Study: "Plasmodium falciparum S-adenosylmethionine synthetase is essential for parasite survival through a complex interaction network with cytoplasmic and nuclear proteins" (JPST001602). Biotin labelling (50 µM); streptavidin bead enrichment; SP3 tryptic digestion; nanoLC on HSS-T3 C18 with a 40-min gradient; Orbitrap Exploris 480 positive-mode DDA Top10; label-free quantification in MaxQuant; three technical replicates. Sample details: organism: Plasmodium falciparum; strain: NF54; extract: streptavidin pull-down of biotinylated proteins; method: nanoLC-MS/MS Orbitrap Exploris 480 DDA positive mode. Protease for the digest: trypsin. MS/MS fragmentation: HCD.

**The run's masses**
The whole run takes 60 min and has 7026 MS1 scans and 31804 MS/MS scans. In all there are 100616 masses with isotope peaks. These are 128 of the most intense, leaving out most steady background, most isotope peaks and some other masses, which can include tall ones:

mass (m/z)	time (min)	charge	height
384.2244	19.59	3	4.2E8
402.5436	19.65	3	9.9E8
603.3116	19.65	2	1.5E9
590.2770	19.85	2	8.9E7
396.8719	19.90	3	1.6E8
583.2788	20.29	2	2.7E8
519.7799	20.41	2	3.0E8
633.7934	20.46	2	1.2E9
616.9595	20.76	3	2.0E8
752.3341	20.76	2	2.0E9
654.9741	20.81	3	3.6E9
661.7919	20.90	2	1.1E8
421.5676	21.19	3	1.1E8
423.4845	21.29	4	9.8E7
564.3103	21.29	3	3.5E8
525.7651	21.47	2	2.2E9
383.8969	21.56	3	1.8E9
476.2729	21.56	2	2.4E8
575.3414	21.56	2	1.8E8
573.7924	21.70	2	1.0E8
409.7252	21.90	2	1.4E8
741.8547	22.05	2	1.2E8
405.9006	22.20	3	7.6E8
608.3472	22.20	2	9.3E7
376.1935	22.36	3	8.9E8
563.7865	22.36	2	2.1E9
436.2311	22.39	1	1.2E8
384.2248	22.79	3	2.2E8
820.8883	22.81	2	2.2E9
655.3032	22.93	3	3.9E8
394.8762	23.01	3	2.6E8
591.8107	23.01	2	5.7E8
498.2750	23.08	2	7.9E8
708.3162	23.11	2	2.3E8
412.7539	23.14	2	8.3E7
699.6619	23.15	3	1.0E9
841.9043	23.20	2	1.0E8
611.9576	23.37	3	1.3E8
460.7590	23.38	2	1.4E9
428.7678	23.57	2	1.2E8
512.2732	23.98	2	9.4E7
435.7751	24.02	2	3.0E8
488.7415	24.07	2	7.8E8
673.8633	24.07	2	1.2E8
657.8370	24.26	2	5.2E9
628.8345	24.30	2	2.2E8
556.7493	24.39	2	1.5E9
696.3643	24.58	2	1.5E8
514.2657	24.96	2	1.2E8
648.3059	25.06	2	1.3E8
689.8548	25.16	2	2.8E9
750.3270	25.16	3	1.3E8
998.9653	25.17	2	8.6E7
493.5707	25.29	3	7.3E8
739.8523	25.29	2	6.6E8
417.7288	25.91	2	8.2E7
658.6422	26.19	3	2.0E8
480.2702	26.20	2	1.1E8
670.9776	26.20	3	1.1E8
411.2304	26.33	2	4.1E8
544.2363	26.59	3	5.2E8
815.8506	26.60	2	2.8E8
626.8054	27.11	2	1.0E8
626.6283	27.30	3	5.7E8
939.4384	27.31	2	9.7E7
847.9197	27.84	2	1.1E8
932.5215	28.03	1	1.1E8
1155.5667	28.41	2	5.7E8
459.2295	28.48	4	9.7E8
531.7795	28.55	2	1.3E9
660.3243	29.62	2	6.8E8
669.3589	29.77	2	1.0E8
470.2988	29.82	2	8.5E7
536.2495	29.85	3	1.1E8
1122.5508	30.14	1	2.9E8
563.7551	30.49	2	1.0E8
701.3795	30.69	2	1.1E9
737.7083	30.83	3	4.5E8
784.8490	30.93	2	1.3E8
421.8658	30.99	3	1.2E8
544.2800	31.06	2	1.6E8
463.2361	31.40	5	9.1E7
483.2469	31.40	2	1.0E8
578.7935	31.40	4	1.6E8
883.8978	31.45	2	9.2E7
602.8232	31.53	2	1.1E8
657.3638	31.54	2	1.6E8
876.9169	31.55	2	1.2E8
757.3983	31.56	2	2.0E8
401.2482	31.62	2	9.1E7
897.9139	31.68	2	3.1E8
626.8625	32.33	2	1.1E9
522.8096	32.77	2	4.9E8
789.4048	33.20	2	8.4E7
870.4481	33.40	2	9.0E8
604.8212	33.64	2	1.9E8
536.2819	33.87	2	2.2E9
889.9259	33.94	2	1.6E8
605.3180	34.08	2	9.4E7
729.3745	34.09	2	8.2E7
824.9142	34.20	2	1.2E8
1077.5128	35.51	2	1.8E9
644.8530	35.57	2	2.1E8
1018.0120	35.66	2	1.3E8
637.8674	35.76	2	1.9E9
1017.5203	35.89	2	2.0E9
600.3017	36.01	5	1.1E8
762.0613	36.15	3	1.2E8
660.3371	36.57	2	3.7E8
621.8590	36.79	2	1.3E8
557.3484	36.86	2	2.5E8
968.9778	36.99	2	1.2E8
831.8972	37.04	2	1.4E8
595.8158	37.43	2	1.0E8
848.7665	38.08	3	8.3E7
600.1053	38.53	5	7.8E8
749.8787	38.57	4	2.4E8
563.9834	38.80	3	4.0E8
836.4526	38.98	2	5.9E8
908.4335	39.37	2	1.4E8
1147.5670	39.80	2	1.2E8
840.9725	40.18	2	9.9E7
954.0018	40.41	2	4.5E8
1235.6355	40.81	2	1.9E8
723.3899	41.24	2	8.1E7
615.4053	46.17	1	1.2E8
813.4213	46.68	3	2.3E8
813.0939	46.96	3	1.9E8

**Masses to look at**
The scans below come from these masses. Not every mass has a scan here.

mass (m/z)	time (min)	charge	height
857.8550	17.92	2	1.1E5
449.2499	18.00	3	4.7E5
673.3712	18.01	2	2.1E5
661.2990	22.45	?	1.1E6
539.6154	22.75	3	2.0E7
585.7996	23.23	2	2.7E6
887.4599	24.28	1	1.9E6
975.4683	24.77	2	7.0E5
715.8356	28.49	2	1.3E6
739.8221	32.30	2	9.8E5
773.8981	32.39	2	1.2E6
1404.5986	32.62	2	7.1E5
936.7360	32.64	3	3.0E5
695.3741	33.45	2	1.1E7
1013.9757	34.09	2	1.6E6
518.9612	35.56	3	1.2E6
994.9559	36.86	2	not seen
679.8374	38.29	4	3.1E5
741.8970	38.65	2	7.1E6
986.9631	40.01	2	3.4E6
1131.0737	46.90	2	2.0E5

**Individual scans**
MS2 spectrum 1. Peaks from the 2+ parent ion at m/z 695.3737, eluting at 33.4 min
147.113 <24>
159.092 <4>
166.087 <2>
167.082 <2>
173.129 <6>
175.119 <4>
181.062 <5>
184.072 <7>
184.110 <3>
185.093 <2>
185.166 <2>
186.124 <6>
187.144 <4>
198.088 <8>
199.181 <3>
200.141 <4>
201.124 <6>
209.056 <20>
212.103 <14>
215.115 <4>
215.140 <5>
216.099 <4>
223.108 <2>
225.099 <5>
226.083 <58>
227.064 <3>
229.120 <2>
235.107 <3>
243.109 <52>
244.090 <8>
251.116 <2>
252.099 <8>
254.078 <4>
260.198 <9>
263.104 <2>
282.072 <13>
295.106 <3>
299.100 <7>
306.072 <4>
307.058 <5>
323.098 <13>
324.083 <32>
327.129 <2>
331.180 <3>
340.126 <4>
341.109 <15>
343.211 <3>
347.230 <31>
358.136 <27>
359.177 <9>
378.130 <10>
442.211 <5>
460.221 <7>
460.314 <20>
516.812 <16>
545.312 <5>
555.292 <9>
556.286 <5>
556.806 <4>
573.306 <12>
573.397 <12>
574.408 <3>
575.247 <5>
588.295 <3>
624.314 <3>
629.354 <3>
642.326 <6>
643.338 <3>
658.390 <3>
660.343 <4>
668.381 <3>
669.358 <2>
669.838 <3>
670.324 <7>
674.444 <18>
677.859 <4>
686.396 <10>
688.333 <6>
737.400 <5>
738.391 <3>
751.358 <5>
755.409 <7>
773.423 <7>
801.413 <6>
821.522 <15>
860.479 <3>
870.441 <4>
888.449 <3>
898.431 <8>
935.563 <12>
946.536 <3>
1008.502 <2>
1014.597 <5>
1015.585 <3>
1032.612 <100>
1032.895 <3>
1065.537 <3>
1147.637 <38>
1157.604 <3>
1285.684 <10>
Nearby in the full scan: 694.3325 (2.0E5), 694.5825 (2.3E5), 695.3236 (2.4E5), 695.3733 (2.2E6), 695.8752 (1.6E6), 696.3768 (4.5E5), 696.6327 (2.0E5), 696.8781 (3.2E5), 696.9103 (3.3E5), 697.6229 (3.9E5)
Assigned peaks:
ion	m/z
y1	147.113
int IS-28	173.129
int PN-28	184.110
int TL-28	187.144
int IS	201.124
int PN	212.103
a2	215.115
int TL	215.140
b2-18	225.099
b2-17	226.083
b2	243.109
y2	260.198
int DPN	327.129
b3-18	340.126
b3-17	341.109
y3	347.230
b3	358.136
int PNFT	460.221
y4	460.314
y9^2+	516.812
int PNFTL	573.306
y5	573.397
y11-18^2+	629.354
y6	674.444
y7	821.522
y8	935.563
y9-18	1014.597
y9-17	1015.585
y9	1032.612
y10	1147.637
Assignment: NQDPNFTLISIK [0.99]

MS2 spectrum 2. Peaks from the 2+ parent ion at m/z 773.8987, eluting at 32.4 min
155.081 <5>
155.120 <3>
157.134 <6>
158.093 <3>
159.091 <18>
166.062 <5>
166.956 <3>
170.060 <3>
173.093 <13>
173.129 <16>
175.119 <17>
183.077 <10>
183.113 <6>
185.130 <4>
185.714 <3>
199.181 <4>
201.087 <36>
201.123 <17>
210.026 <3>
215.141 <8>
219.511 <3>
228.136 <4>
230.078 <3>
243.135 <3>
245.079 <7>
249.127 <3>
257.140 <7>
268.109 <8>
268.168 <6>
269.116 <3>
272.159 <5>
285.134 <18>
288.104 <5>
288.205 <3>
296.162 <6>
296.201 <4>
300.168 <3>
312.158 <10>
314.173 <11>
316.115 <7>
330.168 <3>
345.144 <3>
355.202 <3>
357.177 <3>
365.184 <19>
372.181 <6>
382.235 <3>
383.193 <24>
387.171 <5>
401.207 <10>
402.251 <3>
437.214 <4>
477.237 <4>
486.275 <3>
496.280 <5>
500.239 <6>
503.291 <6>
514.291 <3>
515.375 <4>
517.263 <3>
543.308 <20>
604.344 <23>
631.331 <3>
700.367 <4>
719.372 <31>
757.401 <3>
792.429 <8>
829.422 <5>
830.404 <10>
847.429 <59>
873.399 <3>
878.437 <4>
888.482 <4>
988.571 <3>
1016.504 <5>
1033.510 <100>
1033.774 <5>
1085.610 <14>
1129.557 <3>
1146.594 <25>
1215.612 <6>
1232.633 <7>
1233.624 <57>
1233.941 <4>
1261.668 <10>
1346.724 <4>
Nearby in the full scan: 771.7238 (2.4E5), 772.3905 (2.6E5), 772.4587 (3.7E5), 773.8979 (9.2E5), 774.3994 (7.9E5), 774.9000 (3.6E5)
Assigned peaks:
ion	m/z
int AI-28	157.134
y1-17	158.093
immonium W	159.091
a2	173.093
int IS-28	173.129
y1	175.119
b2-18	183.077
int IS-18	183.113
int AI	185.130
b2	201.087
int IS	201.123
int NI	228.136
int AIS	272.159
y2	288.205
b3-18	296.162
b3	314.173
int QDT	345.144
b4-18	383.193
b4	401.207
y3	402.251
y4-17	486.275
b5-18	496.280
y4	503.291
b5	514.291
y8^2+	517.263
y5	604.344
b6	700.367
y6	719.372
y7-18	829.422
y7-17	830.404
y7	847.429
y8	1033.510
y9-17	1129.557
y9	1146.594
y10-18	1215.612
y10	1233.624
y11	1346.724
Assignment: EAISLWQDTTNIR [0.99]

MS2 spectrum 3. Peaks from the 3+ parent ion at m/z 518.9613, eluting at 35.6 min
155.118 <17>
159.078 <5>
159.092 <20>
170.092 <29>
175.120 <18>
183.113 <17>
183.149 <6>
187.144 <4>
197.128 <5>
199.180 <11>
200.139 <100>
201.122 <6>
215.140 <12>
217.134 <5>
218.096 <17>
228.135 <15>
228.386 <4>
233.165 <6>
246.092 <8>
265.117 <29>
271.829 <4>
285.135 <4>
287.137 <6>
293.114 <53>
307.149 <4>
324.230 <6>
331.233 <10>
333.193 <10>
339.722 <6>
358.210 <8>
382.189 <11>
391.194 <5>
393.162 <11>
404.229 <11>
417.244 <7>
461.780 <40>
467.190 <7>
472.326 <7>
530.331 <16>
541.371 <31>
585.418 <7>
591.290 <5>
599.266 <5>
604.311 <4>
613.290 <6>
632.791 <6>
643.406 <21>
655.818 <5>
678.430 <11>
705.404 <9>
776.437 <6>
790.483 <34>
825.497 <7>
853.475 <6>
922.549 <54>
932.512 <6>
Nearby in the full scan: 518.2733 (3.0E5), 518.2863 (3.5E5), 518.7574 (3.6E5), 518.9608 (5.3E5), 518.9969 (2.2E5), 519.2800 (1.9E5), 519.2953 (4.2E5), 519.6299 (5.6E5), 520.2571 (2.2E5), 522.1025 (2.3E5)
Assigned peaks:
ion	m/z
a2	200.139
y2-17	201.122
b2	228.135
int PIL	324.230
y3	331.233
y6^2+	339.722
int IPF	358.210
int PFH	382.189
b3	391.194
y8^2+	461.780
y5	541.371
b10-17^2+	604.311
y6	678.430
int PFHPIL	705.404
y7	825.497
y8	922.549
Assignment: NIYEIPFHPILAK [0.99]

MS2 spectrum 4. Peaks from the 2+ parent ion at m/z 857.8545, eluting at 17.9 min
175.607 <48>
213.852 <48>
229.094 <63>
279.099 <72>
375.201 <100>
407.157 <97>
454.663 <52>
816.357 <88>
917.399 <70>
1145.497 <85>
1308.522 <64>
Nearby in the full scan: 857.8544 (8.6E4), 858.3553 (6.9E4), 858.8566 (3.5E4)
Assigned peaks:
ion	m/z
int NN	229.094
b2	279.099
y3	375.201
b3	407.157
y6	816.357
y7	917.399
y9	1145.497
Assignment: YDQYNNTYDYNNK [0.99]

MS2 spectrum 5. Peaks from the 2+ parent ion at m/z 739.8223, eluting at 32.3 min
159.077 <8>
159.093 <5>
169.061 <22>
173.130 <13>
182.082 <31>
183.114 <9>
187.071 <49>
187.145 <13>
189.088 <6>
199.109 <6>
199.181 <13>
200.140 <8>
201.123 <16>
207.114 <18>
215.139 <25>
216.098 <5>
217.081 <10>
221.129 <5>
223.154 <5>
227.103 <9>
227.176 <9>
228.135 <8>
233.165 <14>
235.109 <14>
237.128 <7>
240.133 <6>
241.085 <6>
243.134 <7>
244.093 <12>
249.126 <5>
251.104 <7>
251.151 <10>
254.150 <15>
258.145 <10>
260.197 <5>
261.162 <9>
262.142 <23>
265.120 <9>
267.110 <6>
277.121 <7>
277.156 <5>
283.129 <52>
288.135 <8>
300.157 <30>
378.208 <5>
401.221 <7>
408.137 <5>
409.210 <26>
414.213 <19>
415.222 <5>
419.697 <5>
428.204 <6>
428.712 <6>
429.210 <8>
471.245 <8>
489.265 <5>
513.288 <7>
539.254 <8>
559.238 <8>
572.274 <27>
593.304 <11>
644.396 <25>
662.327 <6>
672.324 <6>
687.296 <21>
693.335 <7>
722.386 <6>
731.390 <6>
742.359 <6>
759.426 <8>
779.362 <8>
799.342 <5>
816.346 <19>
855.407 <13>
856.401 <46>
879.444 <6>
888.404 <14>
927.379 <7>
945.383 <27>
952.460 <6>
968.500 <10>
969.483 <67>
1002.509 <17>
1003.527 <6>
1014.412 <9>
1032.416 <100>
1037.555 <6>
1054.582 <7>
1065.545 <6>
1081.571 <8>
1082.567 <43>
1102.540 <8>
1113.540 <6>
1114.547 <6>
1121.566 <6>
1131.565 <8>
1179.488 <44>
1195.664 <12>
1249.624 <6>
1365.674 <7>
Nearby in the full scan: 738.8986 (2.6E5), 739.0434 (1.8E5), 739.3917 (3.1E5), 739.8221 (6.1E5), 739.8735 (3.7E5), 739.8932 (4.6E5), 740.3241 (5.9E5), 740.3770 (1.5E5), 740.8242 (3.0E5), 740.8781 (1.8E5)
Assigned peaks:
ion	m/z
a2	159.077
b2-18	169.061
b2	187.071
y2	262.142
b3	300.157
y3	409.210
b4-18	429.210
y4	572.274
y5	687.296
y6	816.346
y7-18	927.379
y7	945.383
y8-18	1014.412
y8	1032.416
y9	1179.488
Assignment: EGLFSEEDYFDK [0.99]

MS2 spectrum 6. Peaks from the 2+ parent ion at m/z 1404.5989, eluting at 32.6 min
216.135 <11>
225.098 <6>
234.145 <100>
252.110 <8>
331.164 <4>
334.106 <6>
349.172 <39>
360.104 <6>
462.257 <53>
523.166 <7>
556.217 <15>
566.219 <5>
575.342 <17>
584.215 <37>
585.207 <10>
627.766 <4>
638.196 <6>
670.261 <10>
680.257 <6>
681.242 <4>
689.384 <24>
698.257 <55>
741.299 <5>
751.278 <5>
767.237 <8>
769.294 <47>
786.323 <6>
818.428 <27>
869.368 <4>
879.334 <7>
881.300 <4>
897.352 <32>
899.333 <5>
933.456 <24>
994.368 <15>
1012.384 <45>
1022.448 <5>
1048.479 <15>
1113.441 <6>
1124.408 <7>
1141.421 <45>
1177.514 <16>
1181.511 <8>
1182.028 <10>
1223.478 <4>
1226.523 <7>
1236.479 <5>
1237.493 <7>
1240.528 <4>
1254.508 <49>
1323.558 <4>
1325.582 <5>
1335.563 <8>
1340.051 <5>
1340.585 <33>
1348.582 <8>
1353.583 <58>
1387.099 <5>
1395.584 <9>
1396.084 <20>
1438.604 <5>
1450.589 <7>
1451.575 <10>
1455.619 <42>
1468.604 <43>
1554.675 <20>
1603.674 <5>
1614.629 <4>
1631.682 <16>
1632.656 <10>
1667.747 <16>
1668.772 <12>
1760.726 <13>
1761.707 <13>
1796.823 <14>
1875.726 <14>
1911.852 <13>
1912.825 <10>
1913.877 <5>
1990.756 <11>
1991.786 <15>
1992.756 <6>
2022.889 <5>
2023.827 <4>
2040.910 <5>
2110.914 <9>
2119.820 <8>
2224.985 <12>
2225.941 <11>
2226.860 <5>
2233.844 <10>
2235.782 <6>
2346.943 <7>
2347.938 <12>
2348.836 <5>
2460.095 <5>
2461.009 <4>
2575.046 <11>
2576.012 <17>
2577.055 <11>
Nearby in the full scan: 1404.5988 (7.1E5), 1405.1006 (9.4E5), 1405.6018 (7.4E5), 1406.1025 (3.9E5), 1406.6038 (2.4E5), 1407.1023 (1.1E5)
Assigned peaks:
ion	m/z
y2-18	216.135
y2	234.145
int HN	252.110
y3-18	331.164
int SMD	334.106
y3	349.172
int EDD	360.104
y4	462.257
int DYED	523.166
a5	556.217
y5	575.342
b5	584.215
a6	670.261
b6-18	680.257
b6-17	681.242
y6	689.384
b6	698.257
a7	741.299
b7-18	751.278
b7	769.294
y7	818.428
b8-18	879.334
b8	897.352
y8	933.456
b9-18	994.368
b9	1012.384
y9	1048.479
b10-17	1124.408
b10	1141.421
y10	1177.514
y20^2+	1181.511
b11-18	1236.479
b11-17	1237.493
b11	1254.508
y11-17	1323.558
a12	1325.582
b12-18	1335.563
y11	1340.585
b12	1353.583
precursor-18^2+	1395.584
precursor-17^2+	1396.084
y12-17	1438.604
b13-18	1450.589
b13-17	1451.575
y12	1455.619
b13	1468.604
y13	1554.675
a14	1603.674
b14-17	1614.629
b14	1631.682
y14	1667.747
b15	1760.726
y15	1796.823
b16	1875.726
y16	1911.852
b17	1990.756
y17-17	2022.889
y18	2110.914
b18	2119.820
y19	2224.985
b19	2233.844
b20	2346.943
b20 isotope	2347.938
b22	2575.046
Assignment: (+42.01)-ASMDHNAQDELVDYEDDENILDSK [0.99]

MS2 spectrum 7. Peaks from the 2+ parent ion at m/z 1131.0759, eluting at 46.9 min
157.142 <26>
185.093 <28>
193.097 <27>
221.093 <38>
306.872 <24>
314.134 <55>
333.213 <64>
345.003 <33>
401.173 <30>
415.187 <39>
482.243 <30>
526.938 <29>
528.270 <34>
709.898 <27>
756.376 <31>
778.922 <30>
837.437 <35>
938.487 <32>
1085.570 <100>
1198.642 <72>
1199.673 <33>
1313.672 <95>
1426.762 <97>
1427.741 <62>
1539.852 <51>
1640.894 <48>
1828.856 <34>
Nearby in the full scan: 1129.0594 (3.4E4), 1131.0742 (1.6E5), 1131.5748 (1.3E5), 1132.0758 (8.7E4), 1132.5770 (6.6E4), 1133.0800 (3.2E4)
Assigned peaks:
ion	m/z
int SP	185.093
a2	193.097
b2	221.093
int PTD	314.134
y3	333.213
int PTDTL	528.270
y7	837.437
y8	938.487
y9	1085.570
y10	1198.642
y11	1313.672
y12	1426.762
y13	1539.852
y14	1640.894
Assignment: GYSPTDTLLDIFTNNYISVK [0.99]

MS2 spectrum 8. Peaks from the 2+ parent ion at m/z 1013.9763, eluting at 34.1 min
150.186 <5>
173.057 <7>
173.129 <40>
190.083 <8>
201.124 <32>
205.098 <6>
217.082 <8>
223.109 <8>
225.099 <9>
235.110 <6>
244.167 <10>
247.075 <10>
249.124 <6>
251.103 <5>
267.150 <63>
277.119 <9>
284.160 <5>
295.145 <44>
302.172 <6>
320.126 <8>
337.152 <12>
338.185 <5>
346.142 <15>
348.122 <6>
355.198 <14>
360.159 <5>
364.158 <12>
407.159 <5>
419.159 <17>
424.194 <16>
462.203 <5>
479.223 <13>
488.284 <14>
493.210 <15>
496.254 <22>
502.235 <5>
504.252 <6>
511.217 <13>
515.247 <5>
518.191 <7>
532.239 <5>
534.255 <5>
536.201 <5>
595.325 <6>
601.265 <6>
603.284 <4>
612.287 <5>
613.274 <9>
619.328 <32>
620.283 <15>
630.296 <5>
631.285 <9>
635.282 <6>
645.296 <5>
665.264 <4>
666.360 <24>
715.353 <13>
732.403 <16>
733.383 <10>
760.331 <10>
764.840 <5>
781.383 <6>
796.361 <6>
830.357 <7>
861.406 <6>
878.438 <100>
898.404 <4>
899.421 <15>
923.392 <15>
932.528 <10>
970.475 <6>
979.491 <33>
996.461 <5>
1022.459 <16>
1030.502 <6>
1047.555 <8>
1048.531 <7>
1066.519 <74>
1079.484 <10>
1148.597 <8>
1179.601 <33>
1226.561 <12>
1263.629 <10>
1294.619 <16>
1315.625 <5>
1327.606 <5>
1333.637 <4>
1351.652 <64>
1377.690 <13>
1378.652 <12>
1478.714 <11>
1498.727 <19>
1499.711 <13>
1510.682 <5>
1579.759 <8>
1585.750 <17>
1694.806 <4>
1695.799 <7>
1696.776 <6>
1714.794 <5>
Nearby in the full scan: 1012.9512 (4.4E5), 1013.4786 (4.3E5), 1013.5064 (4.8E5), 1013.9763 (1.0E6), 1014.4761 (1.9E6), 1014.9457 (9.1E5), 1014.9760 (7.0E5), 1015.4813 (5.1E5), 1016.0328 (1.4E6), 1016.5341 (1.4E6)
Assigned peaks:
ion	m/z
a2	173.129
b2	201.124
y4	488.284
y5	619.328
b6-18	631.285
y6	732.403
y14-18^2+	781.383
y8	932.528
y9	1047.555
y10	1148.597
y11	1263.629
y12	1377.690
y13	1478.714
y14	1579.759
y15	1694.806
y15 isotope	1695.799
Assignment: SLMDTTNDTDSLIMNNIK via the M+1 peak [0.85]

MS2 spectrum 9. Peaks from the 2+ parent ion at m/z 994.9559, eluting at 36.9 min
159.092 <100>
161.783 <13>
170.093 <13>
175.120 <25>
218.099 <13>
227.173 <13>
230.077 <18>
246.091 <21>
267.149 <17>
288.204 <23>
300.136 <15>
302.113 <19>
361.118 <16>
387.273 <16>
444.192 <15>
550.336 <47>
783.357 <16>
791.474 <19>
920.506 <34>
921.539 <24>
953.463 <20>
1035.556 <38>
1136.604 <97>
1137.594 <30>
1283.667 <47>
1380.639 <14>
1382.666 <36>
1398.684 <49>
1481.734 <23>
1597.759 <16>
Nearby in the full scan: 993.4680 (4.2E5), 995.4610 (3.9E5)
Assigned peaks:
ion	m/z
immonium W	159.092
y1	175.120
y2	288.204
int WD	302.113
y3	387.273
b4	444.192
y4	550.336
y6	791.474
y7	920.506
y8	1035.556
y9	1136.604
y10	1283.667
y11	1398.684
y12-64	1481.734
Assignment: AAWDM(+15.99)DFTDEQIYVLR [0.99]

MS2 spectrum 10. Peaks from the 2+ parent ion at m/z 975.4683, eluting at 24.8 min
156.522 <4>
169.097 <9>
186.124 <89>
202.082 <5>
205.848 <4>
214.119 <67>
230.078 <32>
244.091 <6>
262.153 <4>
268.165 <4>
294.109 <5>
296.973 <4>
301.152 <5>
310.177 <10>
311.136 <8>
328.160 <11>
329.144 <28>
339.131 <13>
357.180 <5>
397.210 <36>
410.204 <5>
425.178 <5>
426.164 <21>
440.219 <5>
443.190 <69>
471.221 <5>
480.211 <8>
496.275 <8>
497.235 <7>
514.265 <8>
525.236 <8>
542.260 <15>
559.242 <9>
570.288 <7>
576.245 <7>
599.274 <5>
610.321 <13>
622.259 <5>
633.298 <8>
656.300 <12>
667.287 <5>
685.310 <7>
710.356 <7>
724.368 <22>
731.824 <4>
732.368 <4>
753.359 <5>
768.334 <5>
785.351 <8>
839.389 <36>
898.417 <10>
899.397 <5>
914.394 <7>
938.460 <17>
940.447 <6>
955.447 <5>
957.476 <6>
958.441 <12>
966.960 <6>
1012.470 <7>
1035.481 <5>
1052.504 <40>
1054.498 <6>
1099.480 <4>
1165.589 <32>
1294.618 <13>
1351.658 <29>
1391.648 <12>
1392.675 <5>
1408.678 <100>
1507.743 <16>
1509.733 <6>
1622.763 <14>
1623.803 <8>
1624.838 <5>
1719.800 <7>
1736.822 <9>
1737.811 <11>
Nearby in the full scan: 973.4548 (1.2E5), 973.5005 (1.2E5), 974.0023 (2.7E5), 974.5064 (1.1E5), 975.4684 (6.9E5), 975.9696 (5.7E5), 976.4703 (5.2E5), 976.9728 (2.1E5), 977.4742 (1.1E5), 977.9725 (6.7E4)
Assigned peaks:
ion	m/z
a2	186.124
int ND-28	202.082
b2	214.119
int ND	230.078
int GGE	244.091
int NVS	301.152
y2	310.177
b3-17	311.136
b3	328.160
int VND	329.144
int EIN	357.180
y3	397.210
b4-18	425.178
b4-17	426.164
b4	443.190
y4	496.275
a5	514.265
b5-17	525.236
b5	542.260
b6	599.274
y5	610.321
b7	656.300
y6	724.368
b8	785.351
y7	839.389
b9	898.417
y8	938.460
precursor-17^2+	966.960
b10	1012.470
y9-17	1035.481
y9	1052.504
y10	1165.589
y11	1294.618
y12	1351.658
y13-17	1391.648
y13	1408.678
y14	1507.743
y15	1622.763
y16-17	1719.800
y16	1736.822
Assignment: NVNDVGGEINVDNNVSYK [0.99]

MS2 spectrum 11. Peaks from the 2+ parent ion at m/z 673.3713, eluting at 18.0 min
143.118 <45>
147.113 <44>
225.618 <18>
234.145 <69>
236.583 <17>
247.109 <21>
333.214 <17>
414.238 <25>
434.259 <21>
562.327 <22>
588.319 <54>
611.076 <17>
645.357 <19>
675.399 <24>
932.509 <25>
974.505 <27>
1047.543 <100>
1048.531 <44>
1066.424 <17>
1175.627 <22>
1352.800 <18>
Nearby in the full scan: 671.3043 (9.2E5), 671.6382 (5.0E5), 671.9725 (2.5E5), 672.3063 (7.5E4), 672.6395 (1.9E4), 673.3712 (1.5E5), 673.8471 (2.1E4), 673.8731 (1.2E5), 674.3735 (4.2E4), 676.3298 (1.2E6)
Assigned peaks:
ion	m/z
a2	143.118
y1	147.113
y2	234.145
y3	333.214
b4	414.238
y4	434.259
y5	562.327
y10^2+	588.319
y6	675.399
y8	932.509
y9	1047.543
y10	1175.627
Assignment: GLKDEQLQTVSK [0.99]

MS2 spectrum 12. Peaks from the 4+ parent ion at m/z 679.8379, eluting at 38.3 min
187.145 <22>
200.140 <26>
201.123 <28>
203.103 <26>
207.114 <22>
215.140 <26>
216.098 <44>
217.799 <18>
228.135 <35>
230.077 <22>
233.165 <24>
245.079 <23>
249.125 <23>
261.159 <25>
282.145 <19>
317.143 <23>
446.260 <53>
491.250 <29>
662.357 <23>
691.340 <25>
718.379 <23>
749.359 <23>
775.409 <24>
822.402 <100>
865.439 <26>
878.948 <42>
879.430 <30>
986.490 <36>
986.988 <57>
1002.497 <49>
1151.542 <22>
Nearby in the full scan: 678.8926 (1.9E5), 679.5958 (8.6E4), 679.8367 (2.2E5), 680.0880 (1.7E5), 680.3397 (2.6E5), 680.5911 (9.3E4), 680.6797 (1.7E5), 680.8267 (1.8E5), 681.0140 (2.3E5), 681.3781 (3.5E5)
Assigned peaks:
ion	m/z
b2	203.103
b3	317.143
y4	491.250
y11^2+	691.340
y6	718.379
y13^2+	822.402
y7	865.439
y14^2+	878.948
y16^2+	986.490
y16^2+ isotope	986.988
y8	1002.497
Assignment: TTNVESISQIFDEHLHFNITQDK [0.90]

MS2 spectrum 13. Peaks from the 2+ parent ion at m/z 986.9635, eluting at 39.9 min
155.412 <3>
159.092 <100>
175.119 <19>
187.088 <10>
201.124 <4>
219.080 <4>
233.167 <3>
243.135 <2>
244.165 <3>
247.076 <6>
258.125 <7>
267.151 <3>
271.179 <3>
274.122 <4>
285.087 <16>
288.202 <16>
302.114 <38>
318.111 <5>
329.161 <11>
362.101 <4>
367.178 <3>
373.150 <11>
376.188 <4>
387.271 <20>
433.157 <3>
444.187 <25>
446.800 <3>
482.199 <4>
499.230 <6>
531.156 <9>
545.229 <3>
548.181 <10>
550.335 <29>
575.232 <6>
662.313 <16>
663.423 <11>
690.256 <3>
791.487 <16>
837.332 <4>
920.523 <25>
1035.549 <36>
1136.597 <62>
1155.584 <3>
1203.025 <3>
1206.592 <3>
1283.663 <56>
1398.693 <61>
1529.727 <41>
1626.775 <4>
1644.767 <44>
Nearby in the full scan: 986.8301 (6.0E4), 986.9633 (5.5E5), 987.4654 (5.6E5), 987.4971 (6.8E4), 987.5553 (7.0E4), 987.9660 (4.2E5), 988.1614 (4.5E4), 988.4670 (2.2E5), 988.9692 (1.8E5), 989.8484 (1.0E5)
Compared with scan 9, the neutral mass is about 15.98 Da lighter. Shared peaks include that scan's y3, y4, y6, y7, y8, y9, y10 and y11.
Assigned peaks:
ion	m/z
immonium W	159.092
y1	175.119
int DM-28	219.080
int DM	247.076
int AW	258.125
y2-17	271.179
y2	288.202
int WD	302.114
b3	329.161
int DMD	362.101
int AWD	373.150
y3	387.271
int WDM	433.157
b4	444.187
int WDMD	548.181
y4	550.335
b5	575.232
y5	663.423
b6	690.256
y6	791.487
b7	837.332
y7	920.523
y8	1035.549
y9	1136.597
y10	1283.663
y11	1398.693
y12	1529.727
y13	1644.767
Assignment: AAWDMDFTDEQIYVLR [0.99]

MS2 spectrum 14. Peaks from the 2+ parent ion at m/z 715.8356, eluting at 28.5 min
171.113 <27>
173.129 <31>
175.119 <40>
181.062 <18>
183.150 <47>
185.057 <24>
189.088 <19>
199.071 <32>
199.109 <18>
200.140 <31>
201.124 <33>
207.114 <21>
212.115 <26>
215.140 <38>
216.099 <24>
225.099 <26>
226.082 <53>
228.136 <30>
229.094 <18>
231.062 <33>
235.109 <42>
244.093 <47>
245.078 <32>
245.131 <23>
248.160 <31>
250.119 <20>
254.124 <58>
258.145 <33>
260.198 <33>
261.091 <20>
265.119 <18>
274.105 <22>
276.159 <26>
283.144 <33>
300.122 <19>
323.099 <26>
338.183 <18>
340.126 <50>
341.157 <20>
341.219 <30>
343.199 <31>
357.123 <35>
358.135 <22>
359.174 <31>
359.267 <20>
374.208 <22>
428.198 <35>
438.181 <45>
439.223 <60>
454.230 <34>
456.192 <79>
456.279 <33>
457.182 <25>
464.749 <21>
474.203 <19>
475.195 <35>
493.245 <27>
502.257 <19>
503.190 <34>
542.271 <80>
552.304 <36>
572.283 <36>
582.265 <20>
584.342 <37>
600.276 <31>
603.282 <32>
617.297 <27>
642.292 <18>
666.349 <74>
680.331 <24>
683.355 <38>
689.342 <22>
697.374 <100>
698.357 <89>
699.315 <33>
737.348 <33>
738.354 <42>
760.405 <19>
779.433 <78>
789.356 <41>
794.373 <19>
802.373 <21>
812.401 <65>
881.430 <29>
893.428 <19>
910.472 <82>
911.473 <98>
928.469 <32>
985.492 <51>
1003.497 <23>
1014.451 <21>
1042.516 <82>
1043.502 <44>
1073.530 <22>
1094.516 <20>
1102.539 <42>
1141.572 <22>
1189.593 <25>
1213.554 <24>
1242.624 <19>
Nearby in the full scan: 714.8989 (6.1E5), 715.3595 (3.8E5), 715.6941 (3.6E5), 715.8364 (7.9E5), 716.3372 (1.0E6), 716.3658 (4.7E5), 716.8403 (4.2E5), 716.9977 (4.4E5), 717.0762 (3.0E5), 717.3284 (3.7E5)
Assigned peaks:
ion	m/z
a2	216.099
b2-18	226.082
b2	244.093
y2-18	258.145
y2	276.159
b3-18	340.126
b3	358.135
y3	439.223
b4-18	503.190
y4	552.304
y5	666.349
y6	779.433
y7-17	893.428
y7	910.472
y8	1073.530
Assignment: ENNYMINIYEK [0.99]

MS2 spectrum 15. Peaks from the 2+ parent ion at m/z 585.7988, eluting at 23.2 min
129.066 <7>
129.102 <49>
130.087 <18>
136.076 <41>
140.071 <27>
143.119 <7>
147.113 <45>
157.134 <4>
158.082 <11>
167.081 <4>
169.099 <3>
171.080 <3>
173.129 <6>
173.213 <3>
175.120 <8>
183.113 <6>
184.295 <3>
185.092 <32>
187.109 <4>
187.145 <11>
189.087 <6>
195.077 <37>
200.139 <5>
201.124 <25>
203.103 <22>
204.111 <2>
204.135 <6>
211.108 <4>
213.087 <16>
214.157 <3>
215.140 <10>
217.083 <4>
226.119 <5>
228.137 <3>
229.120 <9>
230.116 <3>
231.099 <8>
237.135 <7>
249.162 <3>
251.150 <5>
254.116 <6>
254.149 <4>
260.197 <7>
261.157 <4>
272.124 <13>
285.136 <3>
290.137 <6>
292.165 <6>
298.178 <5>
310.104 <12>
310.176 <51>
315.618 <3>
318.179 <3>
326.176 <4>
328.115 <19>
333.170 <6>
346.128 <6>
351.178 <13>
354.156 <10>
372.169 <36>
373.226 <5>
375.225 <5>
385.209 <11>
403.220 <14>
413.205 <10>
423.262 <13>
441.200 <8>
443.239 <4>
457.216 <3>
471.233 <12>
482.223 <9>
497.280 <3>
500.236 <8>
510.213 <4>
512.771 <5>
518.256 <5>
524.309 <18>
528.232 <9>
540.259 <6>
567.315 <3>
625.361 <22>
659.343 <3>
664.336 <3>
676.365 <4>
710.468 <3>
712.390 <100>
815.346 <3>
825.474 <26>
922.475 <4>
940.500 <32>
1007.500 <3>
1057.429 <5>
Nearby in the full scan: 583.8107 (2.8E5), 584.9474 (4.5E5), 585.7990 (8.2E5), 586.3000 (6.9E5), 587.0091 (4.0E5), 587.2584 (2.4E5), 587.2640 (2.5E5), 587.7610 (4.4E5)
Assigned peaks:
ion	m/z
y1-18	129.102
y1-17	130.087
immonium Y	136.076
y1	147.113
int LS-28	173.129
int LS-18	183.113
int TI-28	187.145
int ST	189.087
int LS	201.124
a2	203.103
b2-18	213.087
int TI	215.140
int TD	217.083
int DL	229.120
b2	231.099
int STT-18	272.124
int STT	290.137
y2-18	292.165
y2	310.176
b3-18	328.115
b3	346.128
int LSTT	403.220
y3	423.262
b4-18	441.200
y9-17^2+	512.771
y4	524.309
b5-18	528.232
y5	625.361
y6	712.390
y7	825.474
y8	940.500
Assignment: ETDLSTTIYK [0.99]

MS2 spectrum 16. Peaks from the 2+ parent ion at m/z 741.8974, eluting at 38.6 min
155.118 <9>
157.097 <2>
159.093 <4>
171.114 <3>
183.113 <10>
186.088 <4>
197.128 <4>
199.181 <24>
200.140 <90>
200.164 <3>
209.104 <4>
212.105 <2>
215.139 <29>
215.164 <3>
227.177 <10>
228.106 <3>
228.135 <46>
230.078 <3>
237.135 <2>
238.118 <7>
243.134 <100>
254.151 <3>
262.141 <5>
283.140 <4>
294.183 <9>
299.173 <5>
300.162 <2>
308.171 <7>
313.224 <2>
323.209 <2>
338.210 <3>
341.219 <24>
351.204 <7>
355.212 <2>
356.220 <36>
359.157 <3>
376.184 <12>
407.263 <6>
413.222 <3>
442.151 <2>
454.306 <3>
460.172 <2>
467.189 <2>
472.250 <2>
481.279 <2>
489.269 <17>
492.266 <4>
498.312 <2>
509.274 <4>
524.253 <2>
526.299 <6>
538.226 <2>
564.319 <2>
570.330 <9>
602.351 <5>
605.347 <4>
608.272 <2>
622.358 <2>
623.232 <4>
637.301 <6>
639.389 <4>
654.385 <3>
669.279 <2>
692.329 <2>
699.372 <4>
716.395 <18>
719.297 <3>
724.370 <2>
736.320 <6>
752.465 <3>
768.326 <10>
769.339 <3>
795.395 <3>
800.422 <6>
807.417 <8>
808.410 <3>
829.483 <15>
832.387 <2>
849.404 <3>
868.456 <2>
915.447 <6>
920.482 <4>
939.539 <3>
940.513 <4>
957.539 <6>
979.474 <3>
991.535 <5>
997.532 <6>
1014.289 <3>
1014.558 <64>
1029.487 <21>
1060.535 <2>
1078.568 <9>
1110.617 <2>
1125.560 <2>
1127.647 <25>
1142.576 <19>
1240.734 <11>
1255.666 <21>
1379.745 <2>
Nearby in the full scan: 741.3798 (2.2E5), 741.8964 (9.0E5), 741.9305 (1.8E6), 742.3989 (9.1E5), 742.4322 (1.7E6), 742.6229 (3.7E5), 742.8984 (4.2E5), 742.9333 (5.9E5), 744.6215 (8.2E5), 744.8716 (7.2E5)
Assigned peaks:
ion	m/z
a2	200.140
b2	228.135
y2	294.183
a3	313.224
b3-18	323.209
b3	341.219
y3	407.263
b4	454.306
y4	570.330
y5	699.372
y6	800.422
y7	915.447
y8	1029.487
y9-17	1125.560
y9	1142.576
y10	1255.666
Assignment: NILLNDTEYLFK [0.99]

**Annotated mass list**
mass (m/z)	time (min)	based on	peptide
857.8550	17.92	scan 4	YDQYNNTYDYNNK
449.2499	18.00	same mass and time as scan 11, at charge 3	GLKDEQLQTVSK
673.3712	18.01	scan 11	GLKDEQLQTVSK
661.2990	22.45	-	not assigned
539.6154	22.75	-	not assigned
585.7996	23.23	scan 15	ETDLSTTIYK
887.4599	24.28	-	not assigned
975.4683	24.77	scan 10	NVNDVGGEINVDNNVSYK
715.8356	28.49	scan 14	ENNYMINIYEK
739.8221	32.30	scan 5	EGLFSEEDYFDK
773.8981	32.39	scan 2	EAISLWQDTTNIR
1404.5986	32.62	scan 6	(+42.01)-ASMDHNAQDELVDYEDDENILDSK
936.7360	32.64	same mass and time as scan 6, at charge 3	(+42.01)-ASMDHNAQDELVDYEDDENILDSK
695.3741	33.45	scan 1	NQDPNFTLISIK
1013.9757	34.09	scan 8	SLMDTTNDTDSLIMNNIK via the M+1 peak
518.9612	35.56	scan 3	NIYEIPFHPILAK
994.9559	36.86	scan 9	AAWDM(+15.99)DFTDEQIYVLR
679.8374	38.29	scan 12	TTNVESISQIFDEHLHFNITQDK
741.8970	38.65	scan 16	NILLNDTEYLFK
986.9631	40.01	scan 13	AAWDMDFTDEQIYVLR
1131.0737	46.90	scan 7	GYSPTDTLLDIFTNNYISVK